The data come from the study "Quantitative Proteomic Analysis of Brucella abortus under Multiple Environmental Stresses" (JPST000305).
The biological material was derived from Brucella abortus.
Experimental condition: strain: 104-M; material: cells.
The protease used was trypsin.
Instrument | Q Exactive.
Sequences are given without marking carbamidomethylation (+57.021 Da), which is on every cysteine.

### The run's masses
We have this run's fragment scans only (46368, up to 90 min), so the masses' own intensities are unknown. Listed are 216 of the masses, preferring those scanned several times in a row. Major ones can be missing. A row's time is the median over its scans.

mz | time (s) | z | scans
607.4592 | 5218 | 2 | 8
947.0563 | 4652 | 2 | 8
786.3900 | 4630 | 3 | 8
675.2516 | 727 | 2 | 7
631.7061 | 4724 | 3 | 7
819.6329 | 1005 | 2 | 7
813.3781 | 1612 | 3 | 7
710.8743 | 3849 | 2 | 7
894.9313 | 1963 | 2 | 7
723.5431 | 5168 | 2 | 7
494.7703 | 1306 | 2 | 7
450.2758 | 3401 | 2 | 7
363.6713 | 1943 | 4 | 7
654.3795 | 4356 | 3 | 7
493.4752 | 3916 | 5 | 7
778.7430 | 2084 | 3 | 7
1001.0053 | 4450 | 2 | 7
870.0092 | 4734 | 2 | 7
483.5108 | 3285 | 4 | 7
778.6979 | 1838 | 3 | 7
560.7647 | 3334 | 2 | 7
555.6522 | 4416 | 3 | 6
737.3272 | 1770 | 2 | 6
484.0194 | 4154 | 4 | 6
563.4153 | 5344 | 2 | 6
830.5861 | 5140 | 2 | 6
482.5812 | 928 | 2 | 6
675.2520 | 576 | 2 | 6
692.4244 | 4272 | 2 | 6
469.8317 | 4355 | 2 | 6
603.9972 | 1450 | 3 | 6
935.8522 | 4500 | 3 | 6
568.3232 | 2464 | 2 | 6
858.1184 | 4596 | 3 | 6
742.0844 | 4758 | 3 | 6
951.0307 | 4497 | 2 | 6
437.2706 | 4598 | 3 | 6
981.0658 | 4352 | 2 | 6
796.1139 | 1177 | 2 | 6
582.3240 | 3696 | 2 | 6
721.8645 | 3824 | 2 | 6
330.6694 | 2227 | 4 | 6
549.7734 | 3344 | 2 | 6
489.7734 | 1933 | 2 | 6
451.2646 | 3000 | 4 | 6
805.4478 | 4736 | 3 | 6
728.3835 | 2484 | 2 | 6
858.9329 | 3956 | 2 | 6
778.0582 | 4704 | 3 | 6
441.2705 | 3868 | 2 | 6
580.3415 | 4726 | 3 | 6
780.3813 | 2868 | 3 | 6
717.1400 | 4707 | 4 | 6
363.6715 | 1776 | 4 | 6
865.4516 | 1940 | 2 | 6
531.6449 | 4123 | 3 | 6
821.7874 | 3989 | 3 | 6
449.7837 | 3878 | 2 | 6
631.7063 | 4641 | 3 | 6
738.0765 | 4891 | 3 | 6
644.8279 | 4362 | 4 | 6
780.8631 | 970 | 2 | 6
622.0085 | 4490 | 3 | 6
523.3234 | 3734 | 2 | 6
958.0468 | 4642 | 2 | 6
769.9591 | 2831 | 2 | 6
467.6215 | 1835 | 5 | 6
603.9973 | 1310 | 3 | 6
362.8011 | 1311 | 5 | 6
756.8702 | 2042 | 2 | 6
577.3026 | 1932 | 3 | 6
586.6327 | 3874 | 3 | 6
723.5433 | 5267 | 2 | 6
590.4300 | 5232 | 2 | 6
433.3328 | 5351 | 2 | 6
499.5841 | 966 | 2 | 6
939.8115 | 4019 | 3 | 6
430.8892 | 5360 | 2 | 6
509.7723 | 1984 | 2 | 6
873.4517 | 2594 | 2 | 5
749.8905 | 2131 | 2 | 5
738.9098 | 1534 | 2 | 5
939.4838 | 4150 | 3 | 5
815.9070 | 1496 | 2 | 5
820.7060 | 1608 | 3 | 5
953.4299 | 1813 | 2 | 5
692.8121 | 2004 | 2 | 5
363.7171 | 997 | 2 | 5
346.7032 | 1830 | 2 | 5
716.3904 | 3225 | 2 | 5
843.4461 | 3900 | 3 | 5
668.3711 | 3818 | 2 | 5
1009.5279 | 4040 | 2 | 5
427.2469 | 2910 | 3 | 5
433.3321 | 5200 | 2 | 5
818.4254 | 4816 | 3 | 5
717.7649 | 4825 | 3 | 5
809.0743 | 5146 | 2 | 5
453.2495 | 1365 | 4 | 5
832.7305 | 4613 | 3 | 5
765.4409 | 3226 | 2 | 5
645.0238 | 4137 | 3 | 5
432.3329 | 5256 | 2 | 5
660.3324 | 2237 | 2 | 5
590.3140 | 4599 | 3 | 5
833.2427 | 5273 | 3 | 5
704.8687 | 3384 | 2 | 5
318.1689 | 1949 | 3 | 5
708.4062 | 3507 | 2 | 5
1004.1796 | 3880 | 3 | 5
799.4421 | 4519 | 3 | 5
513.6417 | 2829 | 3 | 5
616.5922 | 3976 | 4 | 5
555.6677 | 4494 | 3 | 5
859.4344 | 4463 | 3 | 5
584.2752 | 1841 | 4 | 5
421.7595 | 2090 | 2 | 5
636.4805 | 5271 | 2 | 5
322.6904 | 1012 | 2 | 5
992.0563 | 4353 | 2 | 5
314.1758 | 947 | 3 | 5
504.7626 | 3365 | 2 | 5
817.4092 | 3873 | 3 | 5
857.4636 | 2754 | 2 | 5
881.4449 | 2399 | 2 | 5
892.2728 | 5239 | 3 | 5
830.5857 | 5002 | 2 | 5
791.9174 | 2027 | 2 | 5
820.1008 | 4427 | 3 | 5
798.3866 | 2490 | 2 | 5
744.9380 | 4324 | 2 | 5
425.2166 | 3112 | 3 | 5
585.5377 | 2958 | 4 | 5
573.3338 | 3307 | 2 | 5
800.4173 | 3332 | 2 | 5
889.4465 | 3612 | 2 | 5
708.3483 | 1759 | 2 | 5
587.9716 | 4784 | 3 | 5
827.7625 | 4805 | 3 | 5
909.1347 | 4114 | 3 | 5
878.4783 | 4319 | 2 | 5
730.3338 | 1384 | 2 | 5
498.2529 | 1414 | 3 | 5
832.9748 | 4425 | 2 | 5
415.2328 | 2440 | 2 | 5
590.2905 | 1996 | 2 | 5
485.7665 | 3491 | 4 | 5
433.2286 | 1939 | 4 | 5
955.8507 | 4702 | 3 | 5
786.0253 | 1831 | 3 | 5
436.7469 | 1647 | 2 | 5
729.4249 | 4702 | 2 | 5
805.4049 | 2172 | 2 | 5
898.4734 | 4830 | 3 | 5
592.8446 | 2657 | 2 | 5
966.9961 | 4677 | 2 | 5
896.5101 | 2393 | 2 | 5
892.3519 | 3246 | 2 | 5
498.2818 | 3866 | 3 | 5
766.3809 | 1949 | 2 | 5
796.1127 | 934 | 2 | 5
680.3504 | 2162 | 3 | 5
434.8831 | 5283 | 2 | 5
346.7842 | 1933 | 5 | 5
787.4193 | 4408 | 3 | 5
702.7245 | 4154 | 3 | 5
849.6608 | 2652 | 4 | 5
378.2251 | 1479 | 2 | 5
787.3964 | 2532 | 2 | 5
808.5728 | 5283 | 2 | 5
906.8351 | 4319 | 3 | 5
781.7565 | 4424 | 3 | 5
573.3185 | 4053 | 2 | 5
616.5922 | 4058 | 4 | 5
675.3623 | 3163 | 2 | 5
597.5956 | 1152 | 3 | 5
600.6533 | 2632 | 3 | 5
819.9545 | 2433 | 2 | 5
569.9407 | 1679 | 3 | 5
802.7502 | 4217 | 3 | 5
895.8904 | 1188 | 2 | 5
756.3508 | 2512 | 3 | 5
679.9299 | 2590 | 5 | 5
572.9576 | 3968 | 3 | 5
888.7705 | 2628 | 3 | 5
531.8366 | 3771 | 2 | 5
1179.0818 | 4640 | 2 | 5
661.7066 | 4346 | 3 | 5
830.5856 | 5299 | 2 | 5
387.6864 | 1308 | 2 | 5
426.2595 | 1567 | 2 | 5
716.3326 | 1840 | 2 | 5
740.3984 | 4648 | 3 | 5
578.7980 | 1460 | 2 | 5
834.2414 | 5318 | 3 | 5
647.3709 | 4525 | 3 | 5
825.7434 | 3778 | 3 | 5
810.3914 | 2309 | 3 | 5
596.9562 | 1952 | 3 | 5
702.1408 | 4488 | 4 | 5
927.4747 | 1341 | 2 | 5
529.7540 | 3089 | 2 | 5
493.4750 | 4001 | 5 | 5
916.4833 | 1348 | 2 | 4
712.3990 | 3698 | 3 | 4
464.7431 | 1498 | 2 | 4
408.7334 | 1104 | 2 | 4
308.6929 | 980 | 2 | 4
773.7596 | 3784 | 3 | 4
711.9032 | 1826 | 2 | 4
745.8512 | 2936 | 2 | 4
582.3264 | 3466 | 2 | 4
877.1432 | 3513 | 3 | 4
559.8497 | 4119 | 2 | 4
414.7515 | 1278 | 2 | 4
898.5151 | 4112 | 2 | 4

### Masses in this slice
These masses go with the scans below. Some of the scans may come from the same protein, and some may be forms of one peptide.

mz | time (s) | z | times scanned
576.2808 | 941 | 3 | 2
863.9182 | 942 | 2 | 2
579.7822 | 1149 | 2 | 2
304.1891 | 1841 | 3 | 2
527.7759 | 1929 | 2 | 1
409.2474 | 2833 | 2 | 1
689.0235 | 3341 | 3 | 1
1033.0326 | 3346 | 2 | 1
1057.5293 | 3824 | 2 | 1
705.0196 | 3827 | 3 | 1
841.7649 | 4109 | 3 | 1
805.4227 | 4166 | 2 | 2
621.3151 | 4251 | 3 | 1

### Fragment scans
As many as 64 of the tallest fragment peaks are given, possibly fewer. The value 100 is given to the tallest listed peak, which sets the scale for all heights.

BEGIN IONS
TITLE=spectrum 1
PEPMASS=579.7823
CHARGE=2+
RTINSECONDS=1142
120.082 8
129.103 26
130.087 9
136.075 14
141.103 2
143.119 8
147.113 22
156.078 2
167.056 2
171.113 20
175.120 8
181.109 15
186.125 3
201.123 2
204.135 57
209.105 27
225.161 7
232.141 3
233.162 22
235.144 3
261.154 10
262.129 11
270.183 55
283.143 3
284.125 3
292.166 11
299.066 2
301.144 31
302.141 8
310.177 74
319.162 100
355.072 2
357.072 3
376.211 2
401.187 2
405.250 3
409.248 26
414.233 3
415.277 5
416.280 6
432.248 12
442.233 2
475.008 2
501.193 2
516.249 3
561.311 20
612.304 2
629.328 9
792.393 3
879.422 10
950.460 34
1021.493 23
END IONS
Sequence: HAASYPEVER
Estimated confidence: 99%
From: MepA, penicillin-insensitive murein endopeptidase (mepA, Q576R8)
Marked peaks:
| m/z | ion |
|---|---|
| 950.460 | y8 |
| 209.105 | b2 |
| 1021.493 | y9 |
| 181.109 | a2 |
| 136.075 | imm(Y) |
| 262.129 | b3-H2O |
| 879.422 | y7 |
| 629.328 | y5 |
| 175.120 | y1 |
| 792.393 | y6 |
| 612.304 | y5-NH3 |

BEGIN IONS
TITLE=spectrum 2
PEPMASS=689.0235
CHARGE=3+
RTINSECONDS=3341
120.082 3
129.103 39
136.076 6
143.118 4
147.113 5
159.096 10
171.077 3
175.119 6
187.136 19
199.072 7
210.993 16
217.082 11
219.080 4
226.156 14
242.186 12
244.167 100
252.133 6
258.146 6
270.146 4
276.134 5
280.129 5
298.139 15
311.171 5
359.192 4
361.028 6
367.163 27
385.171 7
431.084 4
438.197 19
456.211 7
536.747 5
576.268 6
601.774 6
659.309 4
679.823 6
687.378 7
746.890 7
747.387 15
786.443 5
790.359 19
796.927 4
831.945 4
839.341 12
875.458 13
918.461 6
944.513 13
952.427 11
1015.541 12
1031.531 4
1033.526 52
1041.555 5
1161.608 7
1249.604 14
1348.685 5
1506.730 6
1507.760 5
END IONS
Sequence: ESVSAVSMLKPDSLYVDPK
Estimated confidence: 99%
From: MepA, penicillin-insensitive murein endopeptidase (mepA, Q576R8)
Marked peaks:
| m/z | ion |
|---|---|
| 244.167 | y2 |
| 1033.526 | y9 |
| 129.103 | y1-H2O |
| 298.139 | b3-H2O |
| 226.156 | y2-H2O |
| 875.458 | y16++ |
| 242.186 | int LK |
| 217.082 | b2 |
| 199.072 | b2-H2O |
| 456.211 | b5-H2O |
| 1161.608 | y10 |
| 385.171 | b4-H2O |
| 746.890 | y13++ |
| 136.076 | imm(Y) |
| 576.268 | int PDSLY |
| 258.146 | int VSA |
| 918.461 | y8-H2O |
| 147.113 | y1 |
| 311.171 | y5++ |
| 831.945 | y15++ |
| 359.192 | y3 |
| 219.080 | int SM |

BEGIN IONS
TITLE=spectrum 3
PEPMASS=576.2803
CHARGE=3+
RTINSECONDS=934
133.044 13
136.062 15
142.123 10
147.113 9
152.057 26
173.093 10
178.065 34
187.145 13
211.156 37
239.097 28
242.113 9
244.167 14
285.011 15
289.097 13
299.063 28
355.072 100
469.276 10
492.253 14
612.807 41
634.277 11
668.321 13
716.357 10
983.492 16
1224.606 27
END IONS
Sequence: LTCQPGSPECKPQPK
Estimated confidence: 90%
From: MepA, penicillin-insensitive murein endopeptidase (mepA, Q576R8)
Marked peaks:
| m/z | ion |
|---|---|
| 612.807 | y11++ |
| 1224.606 | y11 |
| 983.492 | y8 |
| 492.253 | y8++ |
| 244.167 | y2 |
| 187.145 | a2 |
| 133.044 | imm(C(cam)) |
| 668.321 | y12-NH3++ |
| 469.276 | y4 |
| 147.113 | y1 |
| 242.113 | int PGS |

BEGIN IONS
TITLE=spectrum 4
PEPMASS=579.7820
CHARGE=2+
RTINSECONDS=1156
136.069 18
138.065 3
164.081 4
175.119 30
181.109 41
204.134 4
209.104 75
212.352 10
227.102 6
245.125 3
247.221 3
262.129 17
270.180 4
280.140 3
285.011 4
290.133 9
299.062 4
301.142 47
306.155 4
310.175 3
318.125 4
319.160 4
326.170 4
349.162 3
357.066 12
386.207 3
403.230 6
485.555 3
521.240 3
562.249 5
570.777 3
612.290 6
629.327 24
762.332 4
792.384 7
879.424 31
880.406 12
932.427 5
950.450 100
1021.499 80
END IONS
The same precursor as scan 1 and at about the same time. Recurring here: that scan's b2, y1, y5, y6, y7, y8 and y9.
Sequence: HAASYPEVER
Estimated confidence: 99%
From: MepA, penicillin-insensitive murein endopeptidase (mepA, Q576R8)
Marked peaks:
| m/z | ion |
|---|---|
| 950.450 | y8 |
| 1021.499 | y9 |
| 209.104 | b2 |
| 181.109 | a2 |
| 879.424 | y7 |
| 175.119 | y1 |
| 629.327 | y5 |
| 262.129 | b3-H2O |
| 792.384 | y6 |
| 403.230 | y3 |
| 227.102 | int PE |
| 326.170 | int PEV |
| 386.207 | y3-NH3 |
| 280.140 | b3 |
| 349.162 | b4-H2O |
| 570.777 | precursor-H2O++ |

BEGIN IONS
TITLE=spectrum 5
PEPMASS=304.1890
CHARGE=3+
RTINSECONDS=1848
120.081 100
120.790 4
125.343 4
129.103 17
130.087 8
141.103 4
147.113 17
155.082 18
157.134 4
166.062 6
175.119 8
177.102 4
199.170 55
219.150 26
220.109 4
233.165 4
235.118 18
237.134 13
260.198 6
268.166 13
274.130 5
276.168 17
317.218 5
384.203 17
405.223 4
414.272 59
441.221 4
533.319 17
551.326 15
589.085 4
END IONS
Sequence: IFVHPGIK
Estimated confidence: 99%
From: MepA, penicillin-insensitive murein endopeptidase (mepA, Q576R8)
Marked peaks:
| m/z | ion |
|---|---|
| 120.081 | imm(F) |
| 414.272 | y4 |
| 235.118 | int HP |
| 155.082 | int PG |
| 276.168 | y5++ |
| 147.113 | y1 |
| 129.103 | y1-H2O |
| 384.203 | int FVH |
| 551.326 | y5 |
| 268.166 | int PGI |
| 237.134 | int VH |
| 130.087 | y1-NH3 |
| 260.198 | y2 |
| 317.218 | y3 |
| 405.223 | int HPGI |
| 233.165 | a2 |

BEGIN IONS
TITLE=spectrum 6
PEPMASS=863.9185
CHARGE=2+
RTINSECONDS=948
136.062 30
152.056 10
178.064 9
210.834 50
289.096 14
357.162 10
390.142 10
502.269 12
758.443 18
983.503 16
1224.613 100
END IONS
Sequence: LTCQPGSPECKPQPK
Estimated confidence: 60%
Runners-up: something unlisted (40%)
From: MepA, penicillin-insensitive murein endopeptidase (mepA, Q576R8), if the peptide is right
Marked peaks:
| m/z | ion |
|---|---|
| 1224.613 | y11 |
| 983.503 | y8 |
| 289.096 | int CQ |
| 390.142 | int TCQ |
| 357.162 | b3-H2O |

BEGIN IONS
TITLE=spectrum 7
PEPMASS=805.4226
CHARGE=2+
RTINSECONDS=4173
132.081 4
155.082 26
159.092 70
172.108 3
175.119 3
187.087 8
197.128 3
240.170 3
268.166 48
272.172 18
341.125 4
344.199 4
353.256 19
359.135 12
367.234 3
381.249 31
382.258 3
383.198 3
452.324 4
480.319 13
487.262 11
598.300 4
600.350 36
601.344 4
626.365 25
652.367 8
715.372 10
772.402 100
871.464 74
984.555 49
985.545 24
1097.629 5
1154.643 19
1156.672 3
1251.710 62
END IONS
Sequence: DGWPGLLVGDISQPR
Estimated confidence: 99%
From: MepA, penicillin-insensitive murein endopeptidase (mepA, Q576R8)
Marked peaks:
| m/z | ion |
|---|---|
| 772.402 | y7 |
| 871.464 | y8 |
| 159.092 | imm(W) |
| 1251.710 | y12 |
| 984.555 | y9 |
| 268.166 | int PGL |
| 600.350 | y5 |
| 381.249 | int PGLL |
| 155.082 | int PG |
| 626.365 | y12++ |
| 1154.643 | y11 |
| 272.172 | y2 |
| 480.319 | int PGLLV |
| 359.135 | b3 |
| 487.262 | y4 |
| 715.372 | y6 |
| 1097.629 | y10 |
| 341.125 | b3-H2O |
| 175.119 | y1 |
| 383.198 | y3-NH3 |

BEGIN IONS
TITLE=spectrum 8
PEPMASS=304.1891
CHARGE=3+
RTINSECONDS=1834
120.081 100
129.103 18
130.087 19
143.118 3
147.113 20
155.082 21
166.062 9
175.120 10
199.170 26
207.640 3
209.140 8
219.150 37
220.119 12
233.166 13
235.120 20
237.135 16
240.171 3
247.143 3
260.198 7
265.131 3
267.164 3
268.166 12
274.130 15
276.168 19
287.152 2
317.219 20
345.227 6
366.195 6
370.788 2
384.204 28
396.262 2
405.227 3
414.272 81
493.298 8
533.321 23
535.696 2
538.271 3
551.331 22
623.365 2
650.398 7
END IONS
Same precursor as scan 5 and at about the same time. Recurring here: scan 5's y1, y2, y3, y4, y5 and y5++.
Sequence: IFVHPGIK
Estimated confidence: 99%
From: MepA, penicillin-insensitive murein endopeptidase (mepA, Q576R8)
Marked peaks:
| m/z | ion |
|---|---|
| 120.081 | imm(F) |
| 414.272 | y4 |
| 219.150 | int FV-CO |
| 384.204 | int FVH |
| 551.331 | y5 |
| 155.082 | int PG |
| 317.219 | y3 |
| 147.113 | y1 |
| 235.120 | int HP |
| 130.087 | y1-NH3 |
| 276.168 | y5++ |
| 129.103 | y1-H2O |
| 237.135 | int VH |
| 233.166 | a2 |
| 268.166 | int PGI |
| 209.140 | int VH-CO |
| 260.198 | y2 |
| 650.398 | y6 |
| 405.227 | int HPGI |
| 207.640 | y4++ |
| 247.143 | int FV |
| 396.262 | y4-H2O |

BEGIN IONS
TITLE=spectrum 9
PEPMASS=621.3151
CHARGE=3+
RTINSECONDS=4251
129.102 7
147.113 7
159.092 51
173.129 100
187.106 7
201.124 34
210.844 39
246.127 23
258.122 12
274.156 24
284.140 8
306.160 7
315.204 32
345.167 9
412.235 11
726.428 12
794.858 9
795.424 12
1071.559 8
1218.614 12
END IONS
Sequence: SLAWWFTDEPWKPAK
Estimated confidence: 90%
From: MepA, penicillin-insensitive murein endopeptidase (mepA, Q576R8)
Marked peaks:
| m/z | ion |
|---|---|
| 173.129 | a2 |
| 159.092 | imm(W) |
| 201.124 | b2 |
| 315.204 | y3 |
| 1218.614 | y10 |
| 726.428 | y6 |
| 258.122 | int AW |
| 412.235 | int PWK |
| 284.140 | int PW |
| 1071.559 | y9 |
| 129.102 | y1-H2O |
| 147.113 | y1 |

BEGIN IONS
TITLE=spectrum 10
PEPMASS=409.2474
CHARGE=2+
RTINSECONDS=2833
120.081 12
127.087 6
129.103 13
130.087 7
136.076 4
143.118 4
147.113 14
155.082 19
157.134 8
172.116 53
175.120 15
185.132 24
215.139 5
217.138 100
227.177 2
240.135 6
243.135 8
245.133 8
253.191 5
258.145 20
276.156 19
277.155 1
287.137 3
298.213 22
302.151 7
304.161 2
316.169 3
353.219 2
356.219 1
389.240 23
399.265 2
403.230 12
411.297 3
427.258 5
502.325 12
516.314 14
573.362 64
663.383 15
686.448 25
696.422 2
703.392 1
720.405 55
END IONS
Sequence: MIALLEK
Estimated confidence: 99%
From: MepA, penicillin-insensitive murein endopeptidase (mepA, Q576R8)
Marked peaks:
| m/z | ion |
|---|---|
| 217.138 | a2 |
| 573.362 | y5 |
| 686.448 | y6 |
| 389.240 | y3 |
| 298.213 | int IAL |
| 258.145 | y2-H2O |
| 276.156 | y2 |
| 147.113 | y1 |
| 129.103 | y1-H2O |
| 502.325 | y4 |
| 243.135 | int LE |
| 245.133 | b2 |
| 130.087 | y1-NH3 |
| 427.258 | int ALLE |
| 215.139 | int LE-CO |
| 316.169 | b3 |
| 411.297 | int IALL |
| 227.177 | int LL |
| 356.219 | int LLE |

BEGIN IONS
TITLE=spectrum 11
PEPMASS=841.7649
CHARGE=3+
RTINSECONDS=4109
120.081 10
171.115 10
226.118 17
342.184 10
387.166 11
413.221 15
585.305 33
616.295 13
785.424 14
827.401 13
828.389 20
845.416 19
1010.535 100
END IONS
Sequence: QAFGAEQLPMLAQQPQSIGFYAK
Estimated confidence: 60%
Runners-up: something unlisted (40%)
From: MepA, penicillin-insensitive murein endopeptidase (mepA, Q576R8), if the peptide is right
Marked peaks:
| m/z | ion |
|---|---|
| 1010.535 | y9 |
| 585.305 | y5 |
| 828.389 | b8-NH3 |
| 845.416 | b8 |
| 226.118 | int QP |
| 413.221 | int PMLA |
| 785.424 | y7 |
| 827.401 | b8-H2O |
| 387.166 | b4-NH3 |
| 342.184 | int LPM |
| 120.081 | imm(F) |
| 171.115 | int IG |

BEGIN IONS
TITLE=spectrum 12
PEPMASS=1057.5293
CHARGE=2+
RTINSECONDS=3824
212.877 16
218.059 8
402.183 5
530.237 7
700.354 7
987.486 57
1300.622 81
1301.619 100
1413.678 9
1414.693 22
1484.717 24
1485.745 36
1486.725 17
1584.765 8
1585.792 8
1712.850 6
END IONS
Sequence: GCLAGAVALPTDGPNWQVMR with an M+1 precursor
Estimated confidence: 90%
From: MepA, penicillin-insensitive murein endopeptidase (mepA, Q576R8)
Marked peaks:
| m/z | ion |
|---|---|
| 1301.619 | y11 13C |
| 1300.622 | y11 |
| 987.486 | y8 |
| 1484.717 | y13 |
| 1414.693 | y12 13C |
| 1413.678 | y12 |
| 218.059 | b2 |
| 530.237 | b6 |
| 700.354 | b8 |
| 402.183 | b4 |

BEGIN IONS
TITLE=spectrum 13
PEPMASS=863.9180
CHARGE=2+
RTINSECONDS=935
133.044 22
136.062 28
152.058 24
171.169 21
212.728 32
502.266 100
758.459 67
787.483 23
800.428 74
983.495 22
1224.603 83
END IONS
Sequence: LTCQPGSPECKPQPK
Estimated confidence: 60%
Runners-up: something unlisted (40%)
From: MepA, penicillin-insensitive murein endopeptidase (mepA, Q576R8), if the peptide is right
Marked peaks:
| m/z | ion |
|---|---|
| 1224.603 | y11 |
| 983.495 | y8 |
| 133.044 | imm(C(cam)) |

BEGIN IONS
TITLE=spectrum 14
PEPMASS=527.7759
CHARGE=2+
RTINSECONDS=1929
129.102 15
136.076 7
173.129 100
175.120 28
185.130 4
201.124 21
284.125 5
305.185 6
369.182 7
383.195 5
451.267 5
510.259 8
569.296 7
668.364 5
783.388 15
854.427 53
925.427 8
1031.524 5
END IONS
Sequence: SIADVTYGTK
Estimated confidence: 99%
From: MepA, penicillin-insensitive murein endopeptidase (mepA, Q576R8)
Marked peaks:
| m/z | ion |
|---|---|
| 173.129 | a2 |
| 854.427 | y8 |
| 201.124 | b2 |
| 129.102 | y1-H2O |
| 783.388 | y7 |
| 569.296 | y5 |
| 369.182 | b4-H2O |
| 136.076 | imm(Y) |
| 305.185 | y3 |
| 668.364 | y6 |
| 383.195 | y7-H2O++ |
| 185.130 | int IA |

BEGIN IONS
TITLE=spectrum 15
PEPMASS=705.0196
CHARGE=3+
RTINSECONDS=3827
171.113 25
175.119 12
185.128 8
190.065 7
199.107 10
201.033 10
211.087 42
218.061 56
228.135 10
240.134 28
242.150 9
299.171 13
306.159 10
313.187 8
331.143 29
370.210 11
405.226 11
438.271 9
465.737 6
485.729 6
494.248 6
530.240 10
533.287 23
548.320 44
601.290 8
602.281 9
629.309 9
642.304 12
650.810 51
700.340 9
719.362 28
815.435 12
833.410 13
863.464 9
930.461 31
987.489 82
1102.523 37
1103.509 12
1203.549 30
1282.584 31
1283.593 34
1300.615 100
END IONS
Sequence: GCLAGAVALPTDGPNWQVMR
Estimated confidence: 99%
From: MepA, penicillin-insensitive murein endopeptidase (mepA, Q576R8)
Marked peaks:
| m/z | ion |
|---|---|
| 1300.615 | y11 |
| 987.489 | y8 |
| 218.061 | b2 |
| 650.810 | y11++ |
| 1102.523 | y9 |
| 1283.593 | y11-NH3 |
| 1282.584 | y11-H2O |
| 930.461 | y7 |
| 1203.549 | y10 |
| 331.143 | b3 |
| 719.362 | y5 |
| 171.113 | int AV |
| 533.287 | y4 |
| 299.171 | int AGAV |
| 833.410 | y6 |
| 175.119 | y1 |
| 642.304 | y11-NH3++ |
| 405.226 | y3 |
| 530.240 | b6 |
| 199.107 | int PT |
| 306.159 | y2 |
| 228.135 | int QV |
| 629.309 | b7 |
| 242.150 | int LAG |
| 700.340 | b8 |
| 602.281 | y10++ |
| 185.128 | int LA |
| 313.187 | int LAGA |
| 190.065 | a2 |
| 494.248 | y8++ |
| 465.737 | y7++ |
| 485.729 | y8-NH3++ |

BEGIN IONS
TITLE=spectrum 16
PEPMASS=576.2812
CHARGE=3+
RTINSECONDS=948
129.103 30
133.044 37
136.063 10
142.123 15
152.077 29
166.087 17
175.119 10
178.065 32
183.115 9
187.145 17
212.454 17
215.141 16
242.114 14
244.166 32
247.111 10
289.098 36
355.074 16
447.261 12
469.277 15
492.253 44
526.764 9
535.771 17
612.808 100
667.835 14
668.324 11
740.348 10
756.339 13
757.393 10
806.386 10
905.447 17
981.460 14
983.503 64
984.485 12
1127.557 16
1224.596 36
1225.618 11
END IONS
Same precursor as scan 3 and at about the same time. The peaks in common include that scan's y2, y4, y8, y8++, y11 and y11++.
Sequence: LTCQPGSPECKPQPK
Estimated confidence: 99%
From: MepA, penicillin-insensitive murein endopeptidase (mepA, Q576R8)
Marked peaks:
| m/z | ion |
|---|---|
| 612.808 | y11++ |
| 983.503 | y8 |
| 492.253 | y8++ |
| 133.044 | imm(C(cam)) |
| 289.098 | int CQ |
| 1224.596 | y11 |
| 244.166 | y2 |
| 129.103 | y1-H2O |
| 187.145 | a2 |
| 535.771 | y9++ |
| 215.141 | b2 |
| 1127.557 | y10 |
| 469.277 | y4 |
| 242.114 | int PGS |
| 667.835 | y12-H2O++ |
| 668.324 | y12-NH3++ |
| 757.393 | y6 |
| 526.764 | y9-H2O++ |

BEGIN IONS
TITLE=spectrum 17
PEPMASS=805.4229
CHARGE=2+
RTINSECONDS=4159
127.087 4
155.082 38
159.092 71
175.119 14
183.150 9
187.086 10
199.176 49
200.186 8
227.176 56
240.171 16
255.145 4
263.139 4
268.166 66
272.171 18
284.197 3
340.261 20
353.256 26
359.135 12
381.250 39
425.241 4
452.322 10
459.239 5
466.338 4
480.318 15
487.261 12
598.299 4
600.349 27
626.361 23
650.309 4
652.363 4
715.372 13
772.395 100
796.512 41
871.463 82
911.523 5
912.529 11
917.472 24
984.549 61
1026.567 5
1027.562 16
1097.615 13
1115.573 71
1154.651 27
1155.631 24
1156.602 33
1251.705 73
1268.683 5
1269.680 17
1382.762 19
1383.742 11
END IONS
The same precursor as scan 7 and at about the same time. Shared peaks include scan 7's y5, y6, y7, y8, y9, y11, y12 and y12++.
Sequence: DGWPGLLVGDISQPR
Estimated confidence: 99%
From: MepA, penicillin-insensitive murein endopeptidase (mepA, Q576R8)
Marked peaks:
| m/z | ion |
|---|---|
| 772.395 | y7 |
| 871.463 | y8 |
| 1251.705 | y12 |
| 159.092 | imm(W) |
| 268.166 | int PGL |
| 984.549 | y9 |
| 227.176 | int LL |
| 381.250 | int PGLL |
| 155.082 | int PG |
| 600.349 | y5 |
| 1154.651 | y11 |
| 626.361 | y12++ |
| 272.171 | y2 |
| 480.318 | int PGLLV |
| 175.119 | y1 |
| 715.372 | y6 |
| 359.135 | b3 |
| 487.261 | y4 |
| 127.087 | int PG-CO |
| 255.145 | y2-NH3 |
| 284.197 | int GLL |

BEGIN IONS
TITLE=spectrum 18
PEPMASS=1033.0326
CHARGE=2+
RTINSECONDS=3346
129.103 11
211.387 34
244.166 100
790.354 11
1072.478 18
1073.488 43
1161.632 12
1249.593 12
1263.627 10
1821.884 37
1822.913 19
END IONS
Sequence: ESVSAVSMLKPDSLYVDPK
Estimated confidence: 60%
Runners-up: something unlisted (40%)
From: MepA, penicillin-insensitive murein endopeptidase (mepA, Q576R8), if the peptide is right
Marked peaks:
| m/z | ion |
|---|---|
| 244.166 | y2 |
| 1821.884 | b17 |
| 1161.632 | y10 |
| 129.103 | y1-H2O |

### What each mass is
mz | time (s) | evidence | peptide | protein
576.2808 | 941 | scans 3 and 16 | LTCQPGSPECKPQPK | mepA
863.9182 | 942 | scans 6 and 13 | LTCQPGSPECKPQPK (uncertain) | mepA, if the peptide is right
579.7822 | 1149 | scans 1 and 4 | HAASYPEVER | mepA
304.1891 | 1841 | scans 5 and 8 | IFVHPGIK | mepA
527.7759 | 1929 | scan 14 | SIADVTYGTK | mepA
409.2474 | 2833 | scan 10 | MIALLEK | mepA
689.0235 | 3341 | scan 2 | ESVSAVSMLKPDSLYVDPK | mepA
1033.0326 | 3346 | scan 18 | ESVSAVSMLKPDSLYVDPK (uncertain) | mepA, if the peptide is right
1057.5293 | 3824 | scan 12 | GCLAGAVALPTDGPNWQVMR with an M+1 precursor | mepA
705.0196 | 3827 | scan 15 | GCLAGAVALPTDGPNWQVMR | mepA
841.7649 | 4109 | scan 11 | QAFGAEQLPMLAQQPQSIGFYAK (uncertain) | mepA, if the peptide is right
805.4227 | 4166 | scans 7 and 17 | DGWPGLLVGDISQPR | mepA
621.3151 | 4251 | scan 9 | SLAWWFTDEPWKPAK | mepA

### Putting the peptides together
- Scans 1, 2, 3, 4, 5, 7, 8, 9, 10, 12, 14, 15, 16 and 17: 9 peptides of MepA, penicillin-insensitive murein endopeptidase (mepA, Q576R8). These scans cover residues 89-108, 120-126, 134-148, 183-201, 213-230, 261-275, 285-299 and 331-340 of its 340 residues. Scans 6, 11, 13 and 18 may belong here too.